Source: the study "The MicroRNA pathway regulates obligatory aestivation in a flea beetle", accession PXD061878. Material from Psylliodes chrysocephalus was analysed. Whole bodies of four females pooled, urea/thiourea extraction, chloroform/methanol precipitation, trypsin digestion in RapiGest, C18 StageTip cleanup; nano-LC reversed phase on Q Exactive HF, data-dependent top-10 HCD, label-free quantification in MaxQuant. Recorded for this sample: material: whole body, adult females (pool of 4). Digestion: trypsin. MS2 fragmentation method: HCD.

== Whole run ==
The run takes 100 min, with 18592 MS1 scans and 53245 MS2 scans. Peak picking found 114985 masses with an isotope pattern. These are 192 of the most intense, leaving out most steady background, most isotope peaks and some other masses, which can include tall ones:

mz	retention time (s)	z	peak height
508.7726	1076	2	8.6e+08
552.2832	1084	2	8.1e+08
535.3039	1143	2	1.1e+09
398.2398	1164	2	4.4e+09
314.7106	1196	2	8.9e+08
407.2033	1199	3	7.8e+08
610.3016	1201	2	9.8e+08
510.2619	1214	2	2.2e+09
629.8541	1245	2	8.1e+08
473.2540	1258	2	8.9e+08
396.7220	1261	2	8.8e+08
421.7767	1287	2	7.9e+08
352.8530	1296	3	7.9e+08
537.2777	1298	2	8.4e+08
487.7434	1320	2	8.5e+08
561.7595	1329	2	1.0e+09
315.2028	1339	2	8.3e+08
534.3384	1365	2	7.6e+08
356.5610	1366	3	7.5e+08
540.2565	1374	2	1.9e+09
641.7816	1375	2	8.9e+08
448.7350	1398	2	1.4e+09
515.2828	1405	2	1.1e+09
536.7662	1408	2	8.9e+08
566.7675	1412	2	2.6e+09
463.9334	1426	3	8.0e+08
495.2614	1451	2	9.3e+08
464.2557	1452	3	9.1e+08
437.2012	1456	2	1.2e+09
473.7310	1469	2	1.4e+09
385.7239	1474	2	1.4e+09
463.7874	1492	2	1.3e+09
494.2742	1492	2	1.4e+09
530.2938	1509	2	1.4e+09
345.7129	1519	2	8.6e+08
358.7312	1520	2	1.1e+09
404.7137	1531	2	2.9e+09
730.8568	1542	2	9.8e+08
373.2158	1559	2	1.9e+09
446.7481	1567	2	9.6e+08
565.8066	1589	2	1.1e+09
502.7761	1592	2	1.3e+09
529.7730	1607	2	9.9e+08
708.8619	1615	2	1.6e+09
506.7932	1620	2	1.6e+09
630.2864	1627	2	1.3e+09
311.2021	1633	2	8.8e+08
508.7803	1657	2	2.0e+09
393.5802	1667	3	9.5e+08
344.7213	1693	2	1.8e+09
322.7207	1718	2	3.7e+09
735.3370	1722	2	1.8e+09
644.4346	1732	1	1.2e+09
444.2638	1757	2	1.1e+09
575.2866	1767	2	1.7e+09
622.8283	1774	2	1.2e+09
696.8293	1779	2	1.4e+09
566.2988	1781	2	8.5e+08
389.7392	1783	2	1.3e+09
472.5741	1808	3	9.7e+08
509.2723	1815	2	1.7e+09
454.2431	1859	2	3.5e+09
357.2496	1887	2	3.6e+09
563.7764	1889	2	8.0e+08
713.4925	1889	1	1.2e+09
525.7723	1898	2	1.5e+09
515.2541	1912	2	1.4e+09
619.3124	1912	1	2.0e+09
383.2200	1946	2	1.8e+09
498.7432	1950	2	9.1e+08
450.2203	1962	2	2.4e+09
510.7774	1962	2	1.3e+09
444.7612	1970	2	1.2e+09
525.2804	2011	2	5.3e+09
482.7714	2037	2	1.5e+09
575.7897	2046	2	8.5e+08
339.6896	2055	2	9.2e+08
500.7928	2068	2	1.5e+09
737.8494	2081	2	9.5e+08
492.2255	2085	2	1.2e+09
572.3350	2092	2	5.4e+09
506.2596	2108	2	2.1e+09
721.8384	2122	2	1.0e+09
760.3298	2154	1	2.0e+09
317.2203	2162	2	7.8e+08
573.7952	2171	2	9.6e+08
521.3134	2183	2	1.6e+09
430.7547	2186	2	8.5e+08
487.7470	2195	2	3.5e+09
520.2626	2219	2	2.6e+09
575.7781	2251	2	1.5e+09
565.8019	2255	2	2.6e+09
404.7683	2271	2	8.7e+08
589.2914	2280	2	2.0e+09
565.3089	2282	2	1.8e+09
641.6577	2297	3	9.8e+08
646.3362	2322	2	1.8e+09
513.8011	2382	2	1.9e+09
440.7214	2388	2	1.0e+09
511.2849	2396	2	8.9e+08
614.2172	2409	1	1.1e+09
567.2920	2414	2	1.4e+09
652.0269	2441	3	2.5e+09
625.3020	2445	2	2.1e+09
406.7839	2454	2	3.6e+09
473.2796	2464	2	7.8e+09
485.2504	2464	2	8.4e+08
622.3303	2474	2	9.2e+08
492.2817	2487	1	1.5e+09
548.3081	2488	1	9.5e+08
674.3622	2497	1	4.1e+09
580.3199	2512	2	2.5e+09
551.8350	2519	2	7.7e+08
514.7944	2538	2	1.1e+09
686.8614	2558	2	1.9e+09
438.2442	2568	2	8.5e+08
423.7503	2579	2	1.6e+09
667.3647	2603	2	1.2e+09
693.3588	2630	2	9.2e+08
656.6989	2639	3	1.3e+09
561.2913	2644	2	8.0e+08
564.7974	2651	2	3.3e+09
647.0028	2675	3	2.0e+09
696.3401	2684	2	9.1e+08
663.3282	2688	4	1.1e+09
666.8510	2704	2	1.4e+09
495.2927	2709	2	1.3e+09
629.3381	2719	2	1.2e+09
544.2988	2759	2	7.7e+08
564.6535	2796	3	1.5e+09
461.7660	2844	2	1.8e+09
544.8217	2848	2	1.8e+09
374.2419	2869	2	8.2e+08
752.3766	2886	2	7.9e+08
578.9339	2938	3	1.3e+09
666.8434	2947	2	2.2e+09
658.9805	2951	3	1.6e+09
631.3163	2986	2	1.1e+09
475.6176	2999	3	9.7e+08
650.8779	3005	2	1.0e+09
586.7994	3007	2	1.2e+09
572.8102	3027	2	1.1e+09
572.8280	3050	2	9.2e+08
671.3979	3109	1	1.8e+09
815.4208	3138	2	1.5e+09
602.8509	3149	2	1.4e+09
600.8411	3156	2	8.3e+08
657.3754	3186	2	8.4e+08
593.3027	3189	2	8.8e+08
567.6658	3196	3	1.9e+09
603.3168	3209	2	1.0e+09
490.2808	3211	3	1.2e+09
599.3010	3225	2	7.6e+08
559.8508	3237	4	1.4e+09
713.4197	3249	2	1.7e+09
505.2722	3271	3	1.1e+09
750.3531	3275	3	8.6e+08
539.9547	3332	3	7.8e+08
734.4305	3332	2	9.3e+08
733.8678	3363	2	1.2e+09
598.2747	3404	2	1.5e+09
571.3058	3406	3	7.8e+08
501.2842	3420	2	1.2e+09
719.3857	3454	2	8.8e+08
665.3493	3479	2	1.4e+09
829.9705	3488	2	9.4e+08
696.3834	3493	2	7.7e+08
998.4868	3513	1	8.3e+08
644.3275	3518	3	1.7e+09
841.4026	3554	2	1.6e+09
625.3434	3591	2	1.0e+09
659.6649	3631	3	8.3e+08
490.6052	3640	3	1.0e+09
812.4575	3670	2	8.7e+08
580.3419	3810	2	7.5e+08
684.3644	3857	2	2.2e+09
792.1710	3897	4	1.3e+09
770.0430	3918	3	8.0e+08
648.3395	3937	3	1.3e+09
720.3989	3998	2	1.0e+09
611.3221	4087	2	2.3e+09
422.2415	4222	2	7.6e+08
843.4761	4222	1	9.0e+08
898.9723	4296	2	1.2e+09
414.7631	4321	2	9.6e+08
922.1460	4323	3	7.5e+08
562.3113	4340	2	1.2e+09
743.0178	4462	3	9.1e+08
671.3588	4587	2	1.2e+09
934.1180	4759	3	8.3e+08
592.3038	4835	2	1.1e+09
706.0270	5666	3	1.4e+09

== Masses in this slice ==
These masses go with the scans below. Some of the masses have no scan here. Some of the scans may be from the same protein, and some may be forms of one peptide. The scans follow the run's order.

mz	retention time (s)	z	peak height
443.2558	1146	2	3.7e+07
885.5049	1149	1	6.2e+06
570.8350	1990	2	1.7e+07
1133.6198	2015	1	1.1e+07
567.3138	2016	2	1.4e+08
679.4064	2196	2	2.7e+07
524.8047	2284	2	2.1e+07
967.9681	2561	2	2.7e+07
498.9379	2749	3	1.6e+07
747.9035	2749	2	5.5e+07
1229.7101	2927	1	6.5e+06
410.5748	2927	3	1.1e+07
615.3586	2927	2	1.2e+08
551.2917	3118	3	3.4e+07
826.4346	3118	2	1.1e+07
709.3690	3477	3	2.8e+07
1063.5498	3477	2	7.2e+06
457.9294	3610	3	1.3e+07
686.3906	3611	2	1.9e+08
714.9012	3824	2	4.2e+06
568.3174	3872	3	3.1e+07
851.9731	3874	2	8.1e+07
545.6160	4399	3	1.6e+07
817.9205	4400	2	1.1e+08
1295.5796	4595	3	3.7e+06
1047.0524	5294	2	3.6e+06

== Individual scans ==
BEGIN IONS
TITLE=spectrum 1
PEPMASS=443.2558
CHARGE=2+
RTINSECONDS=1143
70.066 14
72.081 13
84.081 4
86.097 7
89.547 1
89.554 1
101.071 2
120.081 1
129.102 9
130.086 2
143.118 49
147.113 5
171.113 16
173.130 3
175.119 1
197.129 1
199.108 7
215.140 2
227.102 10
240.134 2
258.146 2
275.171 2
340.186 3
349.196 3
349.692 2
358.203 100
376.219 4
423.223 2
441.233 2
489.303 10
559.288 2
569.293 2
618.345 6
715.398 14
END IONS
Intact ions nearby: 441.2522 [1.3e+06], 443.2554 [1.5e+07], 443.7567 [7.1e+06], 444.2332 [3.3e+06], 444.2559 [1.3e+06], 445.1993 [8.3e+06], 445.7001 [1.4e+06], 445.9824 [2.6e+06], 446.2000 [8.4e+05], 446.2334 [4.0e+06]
Potential peptides: {"AVPELTQK": "high, 99%"}
Protein: Electron transfer flavoprotein subunit alpha (PSYICH_LOCUS4205, A0A9P0CMN7)
Peak assignments:
147.11  y1
275.17  y2
376.22  y3
489.30  y4
618.35  y5
715.40  y6
358.20  y6(2+)
171.11  b2
129.10  y1-18
130.09  y1-17
258.15  y2-17
349.20  y6-18(2+)
349.69  y6-17(2+)
143.12  a2
197.13  VP internal
199.11  PE-28 internal
215.14  LT internal
227.10  PE internal
340.19  PEL internal
441.23  PELT internal
569.29  PELTQ internal
70.07  imm(P)
72.08  imm(V)
84.08  imm(K-17)
86.10  imm(L/I)
101.07  imm(Q)

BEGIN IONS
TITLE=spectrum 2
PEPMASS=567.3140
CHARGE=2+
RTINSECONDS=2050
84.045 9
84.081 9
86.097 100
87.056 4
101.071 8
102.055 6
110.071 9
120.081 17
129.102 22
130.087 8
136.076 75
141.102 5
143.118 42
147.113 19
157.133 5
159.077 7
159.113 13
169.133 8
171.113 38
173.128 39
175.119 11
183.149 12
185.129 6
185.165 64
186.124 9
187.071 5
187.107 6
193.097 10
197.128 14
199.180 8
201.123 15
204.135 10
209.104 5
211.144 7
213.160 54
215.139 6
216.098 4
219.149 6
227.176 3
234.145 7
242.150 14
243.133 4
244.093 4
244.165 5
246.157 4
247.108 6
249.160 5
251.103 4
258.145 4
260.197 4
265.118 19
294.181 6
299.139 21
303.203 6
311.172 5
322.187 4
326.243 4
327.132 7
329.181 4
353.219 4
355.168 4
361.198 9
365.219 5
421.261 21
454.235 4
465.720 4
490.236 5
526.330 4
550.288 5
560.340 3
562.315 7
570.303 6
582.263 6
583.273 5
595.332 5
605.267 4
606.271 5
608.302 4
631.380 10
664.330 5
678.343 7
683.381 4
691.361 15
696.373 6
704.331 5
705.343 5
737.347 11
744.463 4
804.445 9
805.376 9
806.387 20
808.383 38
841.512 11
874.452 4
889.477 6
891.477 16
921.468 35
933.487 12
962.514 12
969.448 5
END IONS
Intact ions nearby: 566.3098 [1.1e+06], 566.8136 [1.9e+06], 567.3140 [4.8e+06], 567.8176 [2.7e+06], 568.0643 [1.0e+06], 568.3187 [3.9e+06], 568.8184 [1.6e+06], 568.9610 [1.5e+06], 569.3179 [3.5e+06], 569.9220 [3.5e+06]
Potential peptides: {"VLIAENEAFK": "high, 99%"}
Protein: Electron transfer flavoprotein subunit alpha (PSYICH_LOCUS4205, A0A9P0CMN7)
Peak assignments:
147.11  y1
294.18  y2
365.22  y3
608.30  y5
737.35  y6
808.38  y7
921.47  y8
213.16  b2
326.24  b3
129.10  y1-18
130.09  y1-17
185.17  a2
84.05  imm(E-18)
84.08  imm(K-17)
86.10  imm(L/I)
87.06  imm(N)
102.06  imm(E)
120.08  imm(F)

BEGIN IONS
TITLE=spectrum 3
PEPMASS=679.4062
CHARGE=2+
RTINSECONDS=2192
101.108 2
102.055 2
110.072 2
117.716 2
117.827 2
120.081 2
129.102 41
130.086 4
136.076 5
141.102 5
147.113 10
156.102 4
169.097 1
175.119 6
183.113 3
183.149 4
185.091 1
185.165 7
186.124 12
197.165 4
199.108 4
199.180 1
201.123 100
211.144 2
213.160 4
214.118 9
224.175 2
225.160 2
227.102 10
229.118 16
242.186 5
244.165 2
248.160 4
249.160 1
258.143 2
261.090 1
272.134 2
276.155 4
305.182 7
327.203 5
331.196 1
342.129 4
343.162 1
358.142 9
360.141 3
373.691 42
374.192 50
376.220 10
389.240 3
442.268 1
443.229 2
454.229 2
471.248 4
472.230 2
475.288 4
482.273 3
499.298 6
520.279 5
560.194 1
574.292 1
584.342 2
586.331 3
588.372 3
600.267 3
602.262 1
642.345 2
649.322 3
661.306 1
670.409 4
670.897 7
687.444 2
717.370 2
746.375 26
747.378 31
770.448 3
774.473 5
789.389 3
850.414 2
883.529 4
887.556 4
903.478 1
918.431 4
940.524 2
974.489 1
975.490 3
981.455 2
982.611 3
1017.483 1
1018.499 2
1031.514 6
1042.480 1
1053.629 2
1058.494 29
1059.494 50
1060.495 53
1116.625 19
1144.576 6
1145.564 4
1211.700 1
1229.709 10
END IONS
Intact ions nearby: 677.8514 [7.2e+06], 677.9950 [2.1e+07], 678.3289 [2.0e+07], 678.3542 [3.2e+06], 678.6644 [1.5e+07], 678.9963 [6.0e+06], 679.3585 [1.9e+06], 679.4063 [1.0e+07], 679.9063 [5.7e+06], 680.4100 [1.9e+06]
Potential peptides: {"KLGGDISVLVAGTK": "high, 99%"}
Protein: Electron transfer flavoprotein subunit alpha (PSYICH_LOCUS4205, A0A9P0CMN7)
Peak assignments:
147.11  y1
248.16  y2
305.18  y3
376.22  y4
475.29  y5
588.37  y6
687.44  y7
774.47  y8
887.56  y9
1116.63  y12
1229.71  y13
242.19  b2
584.34  b6
770.45  b8
883.53  b9
442.27  b9(2+)
1053.63  b11
1211.70  b13
129.10  y1-18
130.09  y1-17
224.18  b2-18
225.16  b2-17
454.23  b5-17
101.11  a1
670.41  prec-18(2+)
670.90  prec-17(2+)
Apparently also in the isolation window: NVIIEQSWGSPK, 2+, precursor 679.36. Ions: b2 214.12, y2 244.17, b3 327.20, y3 331.20, y7 789.39, y8 918.43, y9 1031.51

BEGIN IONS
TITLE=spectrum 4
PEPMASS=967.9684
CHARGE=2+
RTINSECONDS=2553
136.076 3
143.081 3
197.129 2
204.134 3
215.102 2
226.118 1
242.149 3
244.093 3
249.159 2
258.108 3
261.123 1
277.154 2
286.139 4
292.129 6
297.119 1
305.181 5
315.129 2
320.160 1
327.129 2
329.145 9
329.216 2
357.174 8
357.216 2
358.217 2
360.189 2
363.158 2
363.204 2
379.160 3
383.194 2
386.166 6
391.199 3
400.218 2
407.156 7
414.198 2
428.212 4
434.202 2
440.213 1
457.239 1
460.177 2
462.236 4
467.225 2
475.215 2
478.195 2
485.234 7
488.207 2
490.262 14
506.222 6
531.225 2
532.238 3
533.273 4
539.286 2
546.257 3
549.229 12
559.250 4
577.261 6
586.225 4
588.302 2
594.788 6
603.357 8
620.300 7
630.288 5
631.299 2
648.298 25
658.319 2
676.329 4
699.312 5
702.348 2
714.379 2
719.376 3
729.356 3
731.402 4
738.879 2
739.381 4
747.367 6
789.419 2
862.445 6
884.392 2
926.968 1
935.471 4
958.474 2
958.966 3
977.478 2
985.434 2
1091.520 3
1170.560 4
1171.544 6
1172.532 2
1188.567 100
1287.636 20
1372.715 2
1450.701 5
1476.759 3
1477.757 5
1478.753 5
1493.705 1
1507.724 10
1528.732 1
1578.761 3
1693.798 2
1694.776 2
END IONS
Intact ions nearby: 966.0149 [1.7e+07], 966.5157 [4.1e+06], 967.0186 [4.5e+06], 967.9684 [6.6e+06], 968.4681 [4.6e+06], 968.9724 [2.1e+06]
Potential peptides: {"AAVDAGYVPNDMQIGQTGK": "high, 99%"}
Protein: Electron transfer flavoprotein subunit alpha (PSYICH_LOCUS4205, A0A9P0CMN7)
Peak assignments:
204.13  y2
305.18  y3
490.26  y5
731.40  y7
862.45  y8
977.48  y9
1091.52  y10
546.26  y10(2+)
1188.57  y11
594.79  y11(2+)
1287.64  y12
1450.70  y13
1507.72  y14
1578.76  y15
1693.80  y16
143.08  b2
242.15  b3
357.17  b4
428.21  b5
485.23  b6
648.30  b7
747.37  b8
958.47  b10
714.38  y7-17
1170.56  y11-18
1171.54  y11-17
467.23  b6-18
630.29  b7-18
729.36  b8-18
400.22  a5
457.24  a6
620.30  a7
719.38  a8
958.97  prec-18(2+)
197.13  VP internal
215.10  VD internal
244.09  DAG internal
286.14  AVD internal
292.13  AGY internal
320.16  GYV internal
327.13  PND internal
360.19  YVP internal
391.20  AGYV internal
407.16  DAGY internal
586.23  PNDMQ internal
699.31  PNDMQI internal
136.08  imm(Y)

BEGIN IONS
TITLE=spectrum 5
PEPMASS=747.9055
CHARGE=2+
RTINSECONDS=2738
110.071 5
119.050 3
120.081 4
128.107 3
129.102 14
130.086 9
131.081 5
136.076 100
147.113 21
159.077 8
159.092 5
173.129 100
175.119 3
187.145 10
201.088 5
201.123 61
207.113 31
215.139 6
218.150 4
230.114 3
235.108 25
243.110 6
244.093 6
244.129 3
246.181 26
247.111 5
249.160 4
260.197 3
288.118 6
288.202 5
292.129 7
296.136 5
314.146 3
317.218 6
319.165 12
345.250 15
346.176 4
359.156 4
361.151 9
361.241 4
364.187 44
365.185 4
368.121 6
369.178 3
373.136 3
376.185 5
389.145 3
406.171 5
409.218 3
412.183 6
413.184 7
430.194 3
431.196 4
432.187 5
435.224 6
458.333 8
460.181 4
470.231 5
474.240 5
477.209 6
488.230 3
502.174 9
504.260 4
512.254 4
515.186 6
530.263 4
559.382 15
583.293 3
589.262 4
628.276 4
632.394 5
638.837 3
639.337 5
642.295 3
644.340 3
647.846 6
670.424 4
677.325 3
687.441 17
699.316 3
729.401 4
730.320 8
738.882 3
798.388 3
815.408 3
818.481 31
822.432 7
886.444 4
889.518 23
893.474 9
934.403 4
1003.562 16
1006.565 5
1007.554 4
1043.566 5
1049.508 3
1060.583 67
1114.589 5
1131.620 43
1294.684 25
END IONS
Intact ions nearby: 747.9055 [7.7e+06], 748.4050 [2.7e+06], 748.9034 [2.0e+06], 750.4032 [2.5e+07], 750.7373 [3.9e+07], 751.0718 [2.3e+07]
Potential peptides: {"SIYAGNAMQTLVVK": "high, 99%"}
Protein: Electron transfer flavoprotein subunit alpha (PSYICH_LOCUS4205, A0A9P0CMN7)
Peak assignments:
147.11  y1
246.18  y2
345.25  y3
458.33  y4
559.38  y5
687.44  y6
818.48  y7
889.52  y8
1003.56  y9
1060.58  y10
1131.62  y11
1294.68  y12
647.85  y12(2+)
201.12  b2
364.19  b3
435.22  b4
677.33  b7
129.10  y1-18
130.09  y1-17
1043.57  y10-17
1114.59  y11-17
638.84  y12-18(2+)
639.34  y12-17(2+)
346.18  b3-18
589.26  b6-17
173.13  a2
187.15  TL-28 internal
207.11  YA-28 internal
215.14  TL internal
230.11  QT internal
235.11  YA internal
243.11  AGN internal
292.13  YAG internal
314.15  AGNA internal
361.15  MQT internal
406.17  YAGN internal
474.24  MQTL internal
136.08  imm(Y)
Apparently also in the isolation window: SAEAELAYELQAAK, 2+, precursor 747.37. Ions: b2 159.08, y2 218.15, b3 288.12, b4 359.16, y7 822.43, y8 893.47

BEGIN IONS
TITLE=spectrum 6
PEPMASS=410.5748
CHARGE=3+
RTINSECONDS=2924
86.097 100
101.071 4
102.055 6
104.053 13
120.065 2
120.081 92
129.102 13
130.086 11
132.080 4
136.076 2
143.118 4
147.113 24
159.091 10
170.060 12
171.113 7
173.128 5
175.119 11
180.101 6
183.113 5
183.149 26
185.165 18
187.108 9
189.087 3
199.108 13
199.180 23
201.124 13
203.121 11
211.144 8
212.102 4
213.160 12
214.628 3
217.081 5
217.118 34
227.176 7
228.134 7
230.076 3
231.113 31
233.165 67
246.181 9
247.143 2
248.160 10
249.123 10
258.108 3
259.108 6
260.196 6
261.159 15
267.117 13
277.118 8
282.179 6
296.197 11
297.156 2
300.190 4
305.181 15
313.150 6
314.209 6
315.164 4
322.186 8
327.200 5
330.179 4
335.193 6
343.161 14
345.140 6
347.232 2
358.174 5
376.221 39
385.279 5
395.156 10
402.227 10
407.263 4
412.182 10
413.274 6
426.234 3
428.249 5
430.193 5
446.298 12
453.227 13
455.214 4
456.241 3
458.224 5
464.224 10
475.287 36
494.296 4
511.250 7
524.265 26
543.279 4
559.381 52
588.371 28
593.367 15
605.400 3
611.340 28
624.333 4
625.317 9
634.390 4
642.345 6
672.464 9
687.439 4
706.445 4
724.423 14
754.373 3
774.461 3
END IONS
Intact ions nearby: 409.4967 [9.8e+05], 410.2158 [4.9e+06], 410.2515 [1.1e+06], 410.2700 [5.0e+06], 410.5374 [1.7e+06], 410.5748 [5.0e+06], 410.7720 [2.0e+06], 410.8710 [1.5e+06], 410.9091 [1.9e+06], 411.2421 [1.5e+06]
Compared with scan 3, the neutral mass is about 128.10 Da lighter. Shared peaks include scan 3's y1, y2, y3, y4, y5, y6 and y7. Shifted by that mass: that scan's b6 to 456.24 (b5 here), b8 to 642.35 (b7 here).
Potential peptides: {"LGGDISVLVAGTK": "high, 99%"}
Protein: Electron transfer flavoprotein subunit alpha (PSYICH_LOCUS4205, A0A9P0CMN7)
Peak assignments:
147.11  y1
248.16  y2
305.18  y3
376.22  y4
475.29  y5
588.37  y6
687.44  y7
171.11  b2
228.13  b3
343.16  b4
456.24  b5
543.28  b6
642.35  b7
129.10  y1-18
130.09  y1-17
180.10  y4-17(2+)
624.33  b7-18
143.12  a2
315.16  a4
428.25  a5
230.08  GGD internal
282.18  ISV-18 internal
300.19  ISV internal
413.27  ISVL internal
86.10  imm(L/I)

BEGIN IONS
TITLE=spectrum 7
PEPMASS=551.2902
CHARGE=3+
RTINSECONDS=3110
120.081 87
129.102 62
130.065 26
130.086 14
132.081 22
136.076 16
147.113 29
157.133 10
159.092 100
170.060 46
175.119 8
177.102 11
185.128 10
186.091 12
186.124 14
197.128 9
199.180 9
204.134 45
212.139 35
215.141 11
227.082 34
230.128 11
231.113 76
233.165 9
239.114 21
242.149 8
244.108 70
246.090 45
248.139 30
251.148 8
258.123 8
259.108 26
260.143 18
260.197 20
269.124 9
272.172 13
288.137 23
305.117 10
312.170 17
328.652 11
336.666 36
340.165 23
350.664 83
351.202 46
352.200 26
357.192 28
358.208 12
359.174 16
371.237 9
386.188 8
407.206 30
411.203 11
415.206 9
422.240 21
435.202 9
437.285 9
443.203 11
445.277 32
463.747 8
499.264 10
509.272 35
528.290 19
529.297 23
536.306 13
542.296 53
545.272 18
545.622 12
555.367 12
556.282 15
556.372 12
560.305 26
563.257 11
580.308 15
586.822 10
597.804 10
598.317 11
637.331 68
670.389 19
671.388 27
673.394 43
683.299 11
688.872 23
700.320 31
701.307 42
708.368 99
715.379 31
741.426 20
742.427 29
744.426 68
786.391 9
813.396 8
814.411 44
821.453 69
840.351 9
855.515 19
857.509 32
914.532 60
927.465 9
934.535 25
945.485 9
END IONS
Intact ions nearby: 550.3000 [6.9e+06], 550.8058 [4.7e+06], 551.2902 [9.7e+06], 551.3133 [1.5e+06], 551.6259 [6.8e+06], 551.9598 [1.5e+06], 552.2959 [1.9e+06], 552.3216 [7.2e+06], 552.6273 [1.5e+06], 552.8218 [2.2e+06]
Potential peptides: {"QFGFTHIIAGASAFGK": "high, 99%"}
Protein: Electron transfer flavoprotein subunit alpha (PSYICH_LOCUS4205, A0A9P0CMN7)
Peak assignments:
147.11  y1
204.13  y2
351.20  y3
422.24  y4
509.27  y5
580.31  y6
637.33  y7
708.37  y8
821.45  y9
934.54  y10
536.31  y11(2+)
586.82  y12(2+)
688.87  y14(2+)
129.10  y1-18
130.09  y1-17
186.12  y2-18
258.12  b2-18
259.11  b2-17
563.26  b5-18
700.32  b6-18
701.31  b6-17
350.66  b6-18(2+)
407.21  b7-18(2+)
927.47  b8-17
463.75  b8-18(2+)
499.26  b9-18(2+)
248.14  a2
242.15  IAG internal
352.20  THI internal
443.20  GFTH internal
120.08  imm(F)
Apparently also in the isolation window: MNLADALVPR, 2+, precursor 550.30. Ions: y1 175.12, b2 246.09, y2 272.17, b3 359.17, y3 371.24, y6 670.39, y7 741.43

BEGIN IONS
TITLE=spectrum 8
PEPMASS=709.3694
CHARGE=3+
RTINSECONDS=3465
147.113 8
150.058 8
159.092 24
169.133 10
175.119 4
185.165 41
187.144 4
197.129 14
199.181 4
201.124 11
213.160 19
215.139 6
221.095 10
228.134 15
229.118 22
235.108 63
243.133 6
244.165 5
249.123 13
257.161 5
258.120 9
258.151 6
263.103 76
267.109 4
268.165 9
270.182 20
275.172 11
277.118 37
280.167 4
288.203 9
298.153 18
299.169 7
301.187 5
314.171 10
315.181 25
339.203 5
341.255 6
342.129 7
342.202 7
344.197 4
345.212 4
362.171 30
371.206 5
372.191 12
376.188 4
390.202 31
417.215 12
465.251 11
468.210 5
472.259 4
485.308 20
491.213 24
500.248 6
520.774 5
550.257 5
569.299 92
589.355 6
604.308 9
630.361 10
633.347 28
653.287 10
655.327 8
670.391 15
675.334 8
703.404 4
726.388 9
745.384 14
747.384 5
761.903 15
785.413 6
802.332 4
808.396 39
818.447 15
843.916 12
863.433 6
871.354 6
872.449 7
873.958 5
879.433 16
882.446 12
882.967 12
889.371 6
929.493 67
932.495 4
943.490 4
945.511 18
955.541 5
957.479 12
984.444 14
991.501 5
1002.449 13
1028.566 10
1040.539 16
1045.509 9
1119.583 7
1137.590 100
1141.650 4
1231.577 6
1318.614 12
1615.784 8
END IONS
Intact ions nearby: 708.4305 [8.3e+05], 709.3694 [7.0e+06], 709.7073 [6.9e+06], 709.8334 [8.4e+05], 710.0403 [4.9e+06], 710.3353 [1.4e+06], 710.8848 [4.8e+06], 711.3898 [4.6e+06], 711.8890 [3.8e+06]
Potential peptides: {"DFVELAWKPPASDGGAPIQK": "medium, 75%"}
Peak assignments:
147.11  y1
275.17  y2
485.31  y4
670.39  y7
785.41  y8
872.45  y9
943.49  y10
1040.54  y11
520.77  y11(2+)
1137.59  y12
569.30  y12(2+)
633.35  y13(2+)
726.39  y14(2+)
761.90  y15(2+)
818.45  y16(2+)
882.97  y17(2+)
932.50  y18(2+)
263.10  b2
362.17  b3
491.21  b4
675.33  b6
257.16  y2-18
1119.58  y12-18
873.96  y17-18(2+)
235.11  a2
201.12  VE-28 internal
215.14  EL-28 internal
229.12  VE internal
243.13  EL internal
314.17  ELA internal
315.18  WK internal
339.20  PIQ internal
342.20  VEL internal
371.21  LAW internal
376.19  FVE internal
468.21  PPASD internal
500.25  ELAW internal
159.09  imm(W)

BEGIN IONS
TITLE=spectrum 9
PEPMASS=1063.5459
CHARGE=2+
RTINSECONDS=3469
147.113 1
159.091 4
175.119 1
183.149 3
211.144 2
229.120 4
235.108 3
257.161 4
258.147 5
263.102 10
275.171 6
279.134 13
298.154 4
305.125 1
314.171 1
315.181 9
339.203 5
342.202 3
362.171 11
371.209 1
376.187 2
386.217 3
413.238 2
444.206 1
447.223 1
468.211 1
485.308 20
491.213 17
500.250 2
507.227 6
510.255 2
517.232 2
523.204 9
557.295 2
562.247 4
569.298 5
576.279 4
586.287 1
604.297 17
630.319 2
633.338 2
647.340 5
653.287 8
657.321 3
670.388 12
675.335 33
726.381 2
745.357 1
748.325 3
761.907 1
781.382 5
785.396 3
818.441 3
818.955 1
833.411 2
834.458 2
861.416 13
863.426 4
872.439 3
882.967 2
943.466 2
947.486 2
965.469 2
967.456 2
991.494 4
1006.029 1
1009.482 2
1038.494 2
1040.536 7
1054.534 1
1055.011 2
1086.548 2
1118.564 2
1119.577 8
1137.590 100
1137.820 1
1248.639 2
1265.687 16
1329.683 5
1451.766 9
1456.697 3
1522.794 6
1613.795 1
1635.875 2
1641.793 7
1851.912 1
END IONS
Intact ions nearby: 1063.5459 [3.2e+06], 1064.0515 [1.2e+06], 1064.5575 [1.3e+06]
Potential peptides: {"DFVELAWKPPASDGGAPIQK": "medium, 75%"}
Peak assignments:
147.11  y1
275.17  y2
485.31  y4
670.39  y7
872.44  y9
1040.54  y11
1137.59  y12
569.30  y12(2+)
1265.69  y13
633.34  y13(2+)
1451.77  y14
726.38  y14(2+)
1522.79  y15
761.91  y15(2+)
1635.88  y16
818.44  y16(2+)
882.97  y17(2+)
1006.03  y19(2+)
263.10  b2
362.17  b3
491.21  b4
604.30  b5
675.34  b6
861.42  b7
1086.55  b9
1456.70  b13
1641.79  b16
1851.91  b18
257.16  y2-18
258.15  y2-17
1119.58  y12-18
1248.64  y13-17
586.29  b5-18
657.32  b6-18
235.11  a2
647.34  a6
1613.80  a16
1054.53  prec-18(2+)
183.15  PI-28 internal
211.14  PI internal
229.12  VE internal
314.17  ELA internal
315.18  WK internal
339.20  PIQ internal
342.20  VEL internal
371.21  LAW internal
376.19  FVE internal
386.22  AWK internal
413.24  VELA internal
468.21  PPASD internal
500.25  ELAW internal
159.09  imm(W)

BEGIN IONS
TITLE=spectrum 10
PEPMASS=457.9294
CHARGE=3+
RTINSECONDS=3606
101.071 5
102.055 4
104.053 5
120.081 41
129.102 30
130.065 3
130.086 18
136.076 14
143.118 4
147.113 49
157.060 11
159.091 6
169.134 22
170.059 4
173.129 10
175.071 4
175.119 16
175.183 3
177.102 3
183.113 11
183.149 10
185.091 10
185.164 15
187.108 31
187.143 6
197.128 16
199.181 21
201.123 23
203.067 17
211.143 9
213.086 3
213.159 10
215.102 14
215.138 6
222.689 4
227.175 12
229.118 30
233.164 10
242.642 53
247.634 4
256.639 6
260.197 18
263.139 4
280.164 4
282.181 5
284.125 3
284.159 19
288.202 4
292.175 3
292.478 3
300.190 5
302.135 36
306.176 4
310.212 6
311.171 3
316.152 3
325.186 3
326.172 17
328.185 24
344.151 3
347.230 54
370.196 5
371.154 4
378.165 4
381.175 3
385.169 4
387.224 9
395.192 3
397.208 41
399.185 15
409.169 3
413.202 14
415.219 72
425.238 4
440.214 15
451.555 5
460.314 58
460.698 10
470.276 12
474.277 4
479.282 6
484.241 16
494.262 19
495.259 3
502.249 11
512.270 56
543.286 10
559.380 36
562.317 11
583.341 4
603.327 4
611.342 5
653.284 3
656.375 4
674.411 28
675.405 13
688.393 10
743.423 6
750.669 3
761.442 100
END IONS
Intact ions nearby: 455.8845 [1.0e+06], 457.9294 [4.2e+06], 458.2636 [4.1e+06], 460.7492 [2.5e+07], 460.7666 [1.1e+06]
Potential peptides: {"LDVSPVSDVISIK": "high, 99%"}
Protein: Electron transfer flavoprotein subunit alpha (PSYICH_LOCUS4205, A0A9P0CMN7)
Peak assignments:
147.11  y1
260.20  y2
347.23  y3
460.31  y4
559.38  y5
674.41  y6
761.44  y7
479.28  y9(2+)
229.12  b2
328.19  b3
415.22  b4
512.27  b5
611.34  b6
129.10  y1-18
130.09  y1-17
743.42  y7-18
470.28  y9-18(2+)
397.21  b4-18
494.26  b5-18
201.12  a2
300.19  a3
387.22  a4
583.34  a6
169.13  PV-28 internal
175.07  SD-28 internal
185.09  SP internal
185.16  VI-28 internal
187.11  VS internal
197.13  PV internal
203.07  SD internal
213.16  VI internal
215.10  DV internal
284.13  DVS-18 internal
284.16  VSP internal
302.14  DVS internal
399.19  DVSP internal

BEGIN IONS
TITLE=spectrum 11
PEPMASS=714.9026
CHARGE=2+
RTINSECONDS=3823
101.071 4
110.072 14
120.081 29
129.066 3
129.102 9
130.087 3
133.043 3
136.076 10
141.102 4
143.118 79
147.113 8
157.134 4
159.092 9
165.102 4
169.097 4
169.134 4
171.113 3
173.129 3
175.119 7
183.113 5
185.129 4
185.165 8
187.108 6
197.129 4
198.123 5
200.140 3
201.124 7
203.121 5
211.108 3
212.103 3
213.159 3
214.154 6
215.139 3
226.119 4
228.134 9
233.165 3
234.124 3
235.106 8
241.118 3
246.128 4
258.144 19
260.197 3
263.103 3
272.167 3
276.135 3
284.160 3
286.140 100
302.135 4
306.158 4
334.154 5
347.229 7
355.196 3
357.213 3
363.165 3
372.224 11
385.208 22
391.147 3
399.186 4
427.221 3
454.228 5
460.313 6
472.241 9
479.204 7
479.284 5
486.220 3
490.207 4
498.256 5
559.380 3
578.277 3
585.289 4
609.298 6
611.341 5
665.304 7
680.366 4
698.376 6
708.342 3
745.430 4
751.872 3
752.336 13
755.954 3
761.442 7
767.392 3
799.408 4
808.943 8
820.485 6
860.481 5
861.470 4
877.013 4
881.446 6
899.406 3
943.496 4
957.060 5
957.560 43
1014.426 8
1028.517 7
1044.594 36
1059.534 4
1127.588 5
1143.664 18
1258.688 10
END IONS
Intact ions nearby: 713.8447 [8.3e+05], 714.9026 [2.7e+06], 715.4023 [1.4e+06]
Compared with scan 10, the neutral mass is about 57.02 Da heavier. Recurring here: that scan's y1, y2, y3, y4, y5, y7 and y9(2+). Moved by the same mass: scan 10's b2 to 286.14, b3 to 385.21, b4 to 472.24.
Potential peptides: {"(cam)-LDVSPVSDVISIK": "fairly high, 85%"}
Protein: Electron transfer flavoprotein subunit alpha (PSYICH_LOCUS4205, A0A9P0CMN7)
Peak assignments:
147.11  y1
260.20  y2
347.23  y3
460.31  y4
559.38  y5
761.44  y7
957.56  y9
479.28  y9(2+)
1044.59  y10
1143.66  y11
1258.69  y12
171.11  b1
286.14  b2
385.21  b3
472.24  b4
129.10  y1-18
130.09  y1-17
454.23  b4-18
143.12  a1
258.14  a2
357.21  a3
169.10  VS-18 internal
169.13  PV-28 internal
173.13  IS-28 internal
183.11  IS-18 internal
185.17  VI-28 internal
187.11  VS internal
197.13  PV internal
201.12  IS internal
213.16  VI internal
284.16  VSP internal
302.14  DVS internal
399.19  DVSP internal
498.26  PVSDV internal
611.34  PVSDVI internal

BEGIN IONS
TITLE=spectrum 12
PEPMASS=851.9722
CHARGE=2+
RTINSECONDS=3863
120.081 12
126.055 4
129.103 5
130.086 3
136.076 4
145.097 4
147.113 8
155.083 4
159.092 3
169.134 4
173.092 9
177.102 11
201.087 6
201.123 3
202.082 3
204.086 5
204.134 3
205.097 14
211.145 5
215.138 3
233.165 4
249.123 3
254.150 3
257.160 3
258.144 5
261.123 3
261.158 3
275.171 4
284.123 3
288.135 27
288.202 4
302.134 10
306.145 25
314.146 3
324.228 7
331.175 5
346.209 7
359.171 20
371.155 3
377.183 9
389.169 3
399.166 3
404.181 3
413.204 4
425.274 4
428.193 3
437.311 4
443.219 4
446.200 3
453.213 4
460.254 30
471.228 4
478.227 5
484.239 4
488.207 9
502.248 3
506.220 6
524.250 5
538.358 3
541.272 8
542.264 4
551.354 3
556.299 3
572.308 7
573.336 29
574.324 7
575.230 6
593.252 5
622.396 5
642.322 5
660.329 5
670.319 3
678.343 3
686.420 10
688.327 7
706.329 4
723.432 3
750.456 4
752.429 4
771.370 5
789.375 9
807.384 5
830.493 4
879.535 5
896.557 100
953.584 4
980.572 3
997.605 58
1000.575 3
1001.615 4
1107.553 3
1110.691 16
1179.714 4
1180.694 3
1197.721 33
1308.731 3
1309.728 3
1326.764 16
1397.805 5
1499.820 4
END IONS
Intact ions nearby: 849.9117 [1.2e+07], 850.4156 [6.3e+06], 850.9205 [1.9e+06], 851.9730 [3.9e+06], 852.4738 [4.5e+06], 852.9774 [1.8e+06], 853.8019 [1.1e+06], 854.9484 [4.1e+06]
Potential peptides: {"GFTAESLTPLIINAQK": "high, 99%"}
Protein: Electron transfer flavoprotein subunit alpha (PSYICH_LOCUS4205, A0A9P0CMN7)
Peak assignments:
147.11  y1
275.17  y2
346.21  y3
460.25  y4
573.34  y5
686.42  y6
896.56  y8
997.61  y9
1110.69  y10
1197.72  y11
1326.76  y12
1397.81  y13
205.10  b2
306.15  b3
377.18  b4
506.22  b5
593.25  b6
807.38  b8
129.10  y1-18
130.09  y1-17
257.16  y2-18
258.14  y2-17
879.54  y8-17
980.57  y9-17
1179.71  y11-18
1180.69  y11-17
1309.73  y12-17
288.14  b3-18
359.17  b4-18
688.33  b7-18
789.38  b8-18
177.10  a2
478.23  a5
145.10  TA-28 internal
155.08  TA-18 internal
173.09  TA internal
201.09  AE internal
201.12  SL internal
211.15  PL internal
215.14  LT internal
249.12  FT internal
284.12  TAE-18 internal
302.13  TAE internal
314.15  NAQ internal
324.23  PLI internal
389.17  TAES internal
425.27  LTPL internal
437.31  PLII internal
551.35  PLIIN internal
622.40  PLIINA internal
120.08  imm(F)

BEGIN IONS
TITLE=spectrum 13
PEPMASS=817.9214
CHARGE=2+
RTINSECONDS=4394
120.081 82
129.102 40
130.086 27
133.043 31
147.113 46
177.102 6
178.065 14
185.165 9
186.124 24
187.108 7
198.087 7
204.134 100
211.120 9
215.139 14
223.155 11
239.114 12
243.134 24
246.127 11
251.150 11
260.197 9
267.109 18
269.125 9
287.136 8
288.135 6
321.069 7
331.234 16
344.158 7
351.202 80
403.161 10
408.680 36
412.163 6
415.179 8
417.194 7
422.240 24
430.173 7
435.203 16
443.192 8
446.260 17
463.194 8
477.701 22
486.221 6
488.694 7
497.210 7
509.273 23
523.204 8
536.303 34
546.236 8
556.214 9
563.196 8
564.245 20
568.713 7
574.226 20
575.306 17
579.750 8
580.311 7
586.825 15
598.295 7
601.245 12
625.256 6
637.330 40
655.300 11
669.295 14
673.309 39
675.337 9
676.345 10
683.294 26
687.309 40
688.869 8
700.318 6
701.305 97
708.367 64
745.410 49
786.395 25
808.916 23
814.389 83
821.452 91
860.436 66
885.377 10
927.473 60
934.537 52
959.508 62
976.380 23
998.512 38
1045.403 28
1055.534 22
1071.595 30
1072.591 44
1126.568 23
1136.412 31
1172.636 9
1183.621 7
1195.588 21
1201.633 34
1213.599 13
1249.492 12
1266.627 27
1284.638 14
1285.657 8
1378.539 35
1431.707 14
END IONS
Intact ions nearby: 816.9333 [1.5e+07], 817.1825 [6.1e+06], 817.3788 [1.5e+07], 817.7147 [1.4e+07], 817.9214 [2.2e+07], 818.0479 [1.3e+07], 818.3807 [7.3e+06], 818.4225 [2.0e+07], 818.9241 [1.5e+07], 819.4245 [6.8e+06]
Against scan 7, this peptide measures about 17.02 Da lighter. Shared peaks include that scan's y6, y7, y8, y9, y10, y11(2+), y12(2+) and y14(2+).
Potential peptides: {"(pyro)-QFGFTHIIAGASAFGK": "high, 99%"}
Protein: Electron transfer flavoprotein subunit alpha (PSYICH_LOCUS4205, A0A9P0CMN7)
Peak assignments:
147.11  y1
204.13  y2
351.20  y3
422.24  y4
509.27  y5
580.31  y6
637.33  y7
708.37  y8
821.45  y9
934.54  y10
1071.60  y11
536.30  y11(2+)
1172.64  y12
586.83  y12(2+)
688.87  y14(2+)
463.19  b4
564.25  b5
701.31  b6
814.39  b7
927.47  b8
998.51  b9
1055.53  b10
1126.57  b11
1213.60  b12
1284.64  b13
1431.71  b14
129.10  y1-18
130.09  y1-17
186.12  y2-18
187.11  y2-17
546.24  b5-18
683.29  b6-18
1195.59  b12-18
598.30  b12-18(2+)
1266.63  b13-18
288.14  a3
435.20  a4
673.31  a6
786.40  a7
808.92  prec-18(2+)
211.12  TH-28 internal
223.16  HI-28 internal
239.11  TH internal
251.15  HI internal
287.14  AGAS internal
120.08  imm(F)

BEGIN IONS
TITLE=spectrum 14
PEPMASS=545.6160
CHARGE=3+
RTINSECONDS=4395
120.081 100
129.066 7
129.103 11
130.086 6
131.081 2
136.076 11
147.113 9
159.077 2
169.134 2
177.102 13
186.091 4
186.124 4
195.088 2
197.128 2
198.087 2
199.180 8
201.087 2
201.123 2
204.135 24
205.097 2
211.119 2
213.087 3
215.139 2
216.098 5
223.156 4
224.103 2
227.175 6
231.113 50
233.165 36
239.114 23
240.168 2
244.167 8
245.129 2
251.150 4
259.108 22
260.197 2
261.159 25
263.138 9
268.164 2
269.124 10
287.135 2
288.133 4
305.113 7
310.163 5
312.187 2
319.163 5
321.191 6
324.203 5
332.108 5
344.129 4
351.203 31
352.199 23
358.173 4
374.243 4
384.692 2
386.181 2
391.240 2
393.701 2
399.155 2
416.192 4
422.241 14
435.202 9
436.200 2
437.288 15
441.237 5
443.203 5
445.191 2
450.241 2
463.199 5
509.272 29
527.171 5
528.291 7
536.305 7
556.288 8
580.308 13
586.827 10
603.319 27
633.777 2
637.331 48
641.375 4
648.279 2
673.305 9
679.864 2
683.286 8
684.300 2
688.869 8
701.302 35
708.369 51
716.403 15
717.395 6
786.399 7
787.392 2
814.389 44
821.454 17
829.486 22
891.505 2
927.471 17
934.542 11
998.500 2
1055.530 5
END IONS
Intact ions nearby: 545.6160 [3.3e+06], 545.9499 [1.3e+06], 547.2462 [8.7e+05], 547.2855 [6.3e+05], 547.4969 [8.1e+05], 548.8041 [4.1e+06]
Same neutral mass as scan 13, in a different charge state and at about the same time. Shared peaks include scan 13's y6, y7, y8, y9, y10, y11(2+), y12(2+) and y14(2+).
Potential peptides: {"(pyro)-QFGFTHIIAGASAFGK": "high, 99%"}
Protein: Electron transfer flavoprotein subunit alpha (PSYICH_LOCUS4205, A0A9P0CMN7)
Peak assignments:
147.11  y1
204.14  y2
351.20  y3
422.24  y4
509.27  y5
580.31  y6
637.33  y7
708.37  y8
821.45  y9
934.54  y10
536.31  y11(2+)
586.83  y12(2+)
688.87  y14(2+)
259.11  b2
463.20  b4
701.30  b6
814.39  b7
927.47  b8
1055.53  b10
129.10  y1-18
130.09  y1-17
186.12  y2-18
310.16  y7-18(2+)
679.86  y14-18(2+)
445.19  b4-18
231.11  a2
288.13  a3
435.20  a4
786.40  a7
129.07  AG internal
131.08  AS-28 internal
159.08  AS internal
177.10  FG-28 internal
198.09  GAS-18 internal
199.18  II-28 internal
205.10  FG internal
211.12  TH-28 internal
216.10  GAS internal
223.16  HI-28 internal
227.18  II internal
239.11  TH internal
251.15  HI internal
287.14  AGAS internal
352.20  THI internal
386.18  FTH internal
443.20  GFTH internal
120.08  imm(F)
Apparently also in the isolation window: FLILPDMLK, 2+, precursor 545.32. Ions: y2 260.20, b2 261.16, b3 374.24, y3 391.24, y5 603.32, y6 716.40, y7 829.49

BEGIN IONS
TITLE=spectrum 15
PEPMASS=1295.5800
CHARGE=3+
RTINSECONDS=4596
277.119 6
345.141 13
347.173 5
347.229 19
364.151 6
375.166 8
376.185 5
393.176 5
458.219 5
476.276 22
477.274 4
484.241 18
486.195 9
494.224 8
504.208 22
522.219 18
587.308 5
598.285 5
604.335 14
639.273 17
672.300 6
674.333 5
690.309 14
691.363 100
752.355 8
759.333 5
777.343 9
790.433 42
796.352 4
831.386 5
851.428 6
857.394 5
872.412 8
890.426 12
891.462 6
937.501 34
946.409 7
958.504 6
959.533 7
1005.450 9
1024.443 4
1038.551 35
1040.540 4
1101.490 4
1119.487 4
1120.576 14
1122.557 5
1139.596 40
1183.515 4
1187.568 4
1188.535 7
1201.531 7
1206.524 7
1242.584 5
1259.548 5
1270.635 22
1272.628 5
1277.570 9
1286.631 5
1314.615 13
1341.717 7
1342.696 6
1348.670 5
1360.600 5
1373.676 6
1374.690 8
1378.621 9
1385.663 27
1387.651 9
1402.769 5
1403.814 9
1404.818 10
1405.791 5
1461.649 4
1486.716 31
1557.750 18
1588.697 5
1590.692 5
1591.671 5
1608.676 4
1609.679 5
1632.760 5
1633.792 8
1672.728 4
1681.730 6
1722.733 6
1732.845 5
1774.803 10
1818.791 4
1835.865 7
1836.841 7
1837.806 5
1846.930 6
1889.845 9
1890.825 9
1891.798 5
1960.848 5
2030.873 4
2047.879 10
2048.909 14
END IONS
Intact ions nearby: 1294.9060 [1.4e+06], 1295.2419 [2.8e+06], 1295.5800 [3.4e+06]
Potential peptides: {"GTSFEPASLDGGSATTENISADGC(cam)ATDMTTFVSQELSK via the M+2 peak": "high, 98%"}
Protein: Electron transfer flavoprotein subunit alpha (PSYICH_LOCUS4205, A0A9P0CMN7)
Peak assignments:
347.23  y3
476.28  y4
604.34  y5
691.36  y6
790.43  y7
937.50  y8
1038.55  y9
1139.60  y10
1270.64  y11
1385.66  y12
1486.72  y13
1557.75  y14
1774.80  y16
1889.85  y17
1960.85  y18
2047.88  y19
1024.44  y19(2+)
1632.76  y32(2+)
393.18  b4
522.22  b5
690.31  b7
777.34  b8
890.43  b9
1005.45  b10
1119.49  b12
1206.52  b13
1277.57  b14
1378.62  b15
1608.68  b17
1722.73  b18
1835.87  b19
587.31  y5-17
674.33  y6-17
1122.56  y10-17
2030.87  y19-17
1588.70  y31-17(2+)
1672.73  y33-17(2+)
375.17  b4-18
504.21  b5-18
672.30  b7-18
759.33  b8-18
872.41  b9-18
1101.49  b12-18
1188.54  b13-18
1259.55  b14-18
1360.60  b15-18
1461.65  b16-18
1590.69  b17-18
1818.79  b19-17
494.22  a5
277.12  FE internal
345.14  TEN internal
364.15  SFE internal
484.24  PASLD internal
1609.68  b17 M+1

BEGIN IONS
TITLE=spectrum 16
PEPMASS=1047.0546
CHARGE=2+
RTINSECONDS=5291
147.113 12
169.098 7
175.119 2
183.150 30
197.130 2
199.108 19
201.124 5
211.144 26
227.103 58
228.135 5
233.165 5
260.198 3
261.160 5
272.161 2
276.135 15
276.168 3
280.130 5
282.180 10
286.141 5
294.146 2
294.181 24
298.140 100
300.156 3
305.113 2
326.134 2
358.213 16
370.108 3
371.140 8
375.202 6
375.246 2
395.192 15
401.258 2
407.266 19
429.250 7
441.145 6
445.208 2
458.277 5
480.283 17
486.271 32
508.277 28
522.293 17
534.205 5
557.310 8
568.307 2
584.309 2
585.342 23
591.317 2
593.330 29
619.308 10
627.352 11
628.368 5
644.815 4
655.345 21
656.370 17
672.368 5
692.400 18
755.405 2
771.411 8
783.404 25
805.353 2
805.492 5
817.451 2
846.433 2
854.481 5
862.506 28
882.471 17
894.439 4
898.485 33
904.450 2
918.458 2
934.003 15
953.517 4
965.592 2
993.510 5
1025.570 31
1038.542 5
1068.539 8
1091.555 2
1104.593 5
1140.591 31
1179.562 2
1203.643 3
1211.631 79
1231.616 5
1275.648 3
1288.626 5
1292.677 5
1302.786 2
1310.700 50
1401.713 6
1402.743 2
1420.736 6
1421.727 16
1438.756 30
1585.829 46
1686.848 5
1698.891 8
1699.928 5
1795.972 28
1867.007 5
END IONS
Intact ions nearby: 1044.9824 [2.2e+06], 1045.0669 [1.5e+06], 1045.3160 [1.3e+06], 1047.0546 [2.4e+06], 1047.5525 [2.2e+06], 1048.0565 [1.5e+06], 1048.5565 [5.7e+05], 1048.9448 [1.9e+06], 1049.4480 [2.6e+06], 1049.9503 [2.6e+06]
Potential peptides: {"PEAPIFQVADYGLVADLFK": "high, 99%"}
Protein: Electron transfer flavoprotein subunit alpha (PSYICH_LOCUS4205, A0A9P0CMN7)
Peak assignments:
147.11  y1
294.18  y2
407.27  y3
522.29  y4
593.33  y5
692.40  y6
805.49  y7
862.51  y8
1025.57  y9
1140.59  y10
1211.63  y11
1310.70  y12
1438.76  y13
1585.83  y14
1795.97  y16
898.49  y16(2+)
1867.01  y17
934.00  y17(2+)
227.10  b2
298.14  b3
395.19  b4
508.28  b5
655.35  b6
783.40  b7
882.47  b8
953.52  b9
1068.54  b10
1288.63  b12
1401.71  b13
1686.85  b16
1292.68  y12-18
1420.74  y13-18
1421.73  y13-17
280.13  b3-18
199.11  a2
480.28  a5
627.35  a6
755.41  a7
854.48  a8
1038.54  prec-17(2+)
169.10  AP internal
183.15  PI-28 internal
211.14  PI internal
228.14  QV internal
233.17  IF-28 internal
261.16  IF internal
276.14  FQ internal
282.18  API internal
286.14  VAD internal
300.16  ADL internal
358.21  PIF internal
375.20  FQV internal
429.25  APIF internal
486.27  PIFQ internal
585.34  PIFQV internal

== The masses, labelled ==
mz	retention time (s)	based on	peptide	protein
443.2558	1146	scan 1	AVPELTQK	Electron transfer flavoprotein subunit alpha (A0A9P0CMN7)
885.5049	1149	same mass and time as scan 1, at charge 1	AVPELTQK	Electron transfer flavoprotein subunit alpha (A0A9P0CMN7)
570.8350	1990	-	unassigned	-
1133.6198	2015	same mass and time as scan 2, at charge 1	VLIAENEAFK	Electron transfer flavoprotein subunit alpha (A0A9P0CMN7)
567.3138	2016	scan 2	VLIAENEAFK	Electron transfer flavoprotein subunit alpha (A0A9P0CMN7)
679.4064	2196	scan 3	KLGGDISVLVAGTK	Electron transfer flavoprotein subunit alpha (A0A9P0CMN7)
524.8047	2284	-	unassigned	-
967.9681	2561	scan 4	AAVDAGYVPNDMQIGQTGK	Electron transfer flavoprotein subunit alpha (A0A9P0CMN7)
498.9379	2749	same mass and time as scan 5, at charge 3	SIYAGNAMQTLVVK	Electron transfer flavoprotein subunit alpha (A0A9P0CMN7)
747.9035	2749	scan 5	SIYAGNAMQTLVVK	Electron transfer flavoprotein subunit alpha (A0A9P0CMN7)
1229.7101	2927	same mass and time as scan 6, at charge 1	LGGDISVLVAGTK	Electron transfer flavoprotein subunit alpha (A0A9P0CMN7)
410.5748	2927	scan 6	LGGDISVLVAGTK	Electron transfer flavoprotein subunit alpha (A0A9P0CMN7)
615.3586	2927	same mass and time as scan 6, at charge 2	LGGDISVLVAGTK	Electron transfer flavoprotein subunit alpha (A0A9P0CMN7)
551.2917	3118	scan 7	QFGFTHIIAGASAFGK	Electron transfer flavoprotein subunit alpha (A0A9P0CMN7)
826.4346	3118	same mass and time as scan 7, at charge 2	QFGFTHIIAGASAFGK	Electron transfer flavoprotein subunit alpha (A0A9P0CMN7)
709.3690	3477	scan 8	DFVELAWKPPASDGGAPIQK (uncertain)	-
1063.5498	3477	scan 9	DFVELAWKPPASDGGAPIQK (uncertain)	-
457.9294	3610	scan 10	LDVSPVSDVISIK	Electron transfer flavoprotein subunit alpha (A0A9P0CMN7)
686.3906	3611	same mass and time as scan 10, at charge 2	LDVSPVSDVISIK	Electron transfer flavoprotein subunit alpha (A0A9P0CMN7)
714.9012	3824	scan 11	(cam)-LDVSPVSDVISIK	Electron transfer flavoprotein subunit alpha (A0A9P0CMN7)
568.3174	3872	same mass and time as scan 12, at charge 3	GFTAESLTPLIINAQK	Electron transfer flavoprotein subunit alpha (A0A9P0CMN7)
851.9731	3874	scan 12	GFTAESLTPLIINAQK	Electron transfer flavoprotein subunit alpha (A0A9P0CMN7)
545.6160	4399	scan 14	(pyro)-QFGFTHIIAGASAFGK	Electron transfer flavoprotein subunit alpha (A0A9P0CMN7)
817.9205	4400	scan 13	(pyro)-QFGFTHIIAGASAFGK	Electron transfer flavoprotein subunit alpha (A0A9P0CMN7)
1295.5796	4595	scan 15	GTSFEPASLDGGSATTENISADGC(cam)ATDMTTFVSQELSK via the M+2 peak	Electron transfer flavoprotein subunit alpha (A0A9P0CMN7)
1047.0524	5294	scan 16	PEAPIFQVADYGLVADLFK	Electron transfer flavoprotein subunit alpha (A0A9P0CMN7)

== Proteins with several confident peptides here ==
- Scans 1, 2, 3, 4, 5, 6, 7, 10, 11, 12, 13, 14, 15 and 16: 11 peptides of Electron transfer flavoprotein subunit alpha (PSYICH_LOCUS4205, A0A9P0CMN7). These scans cover residues 43-56, 73-114, 124-136, 144-157, 167-204, 248-266 and 301-327 of its 328 residues.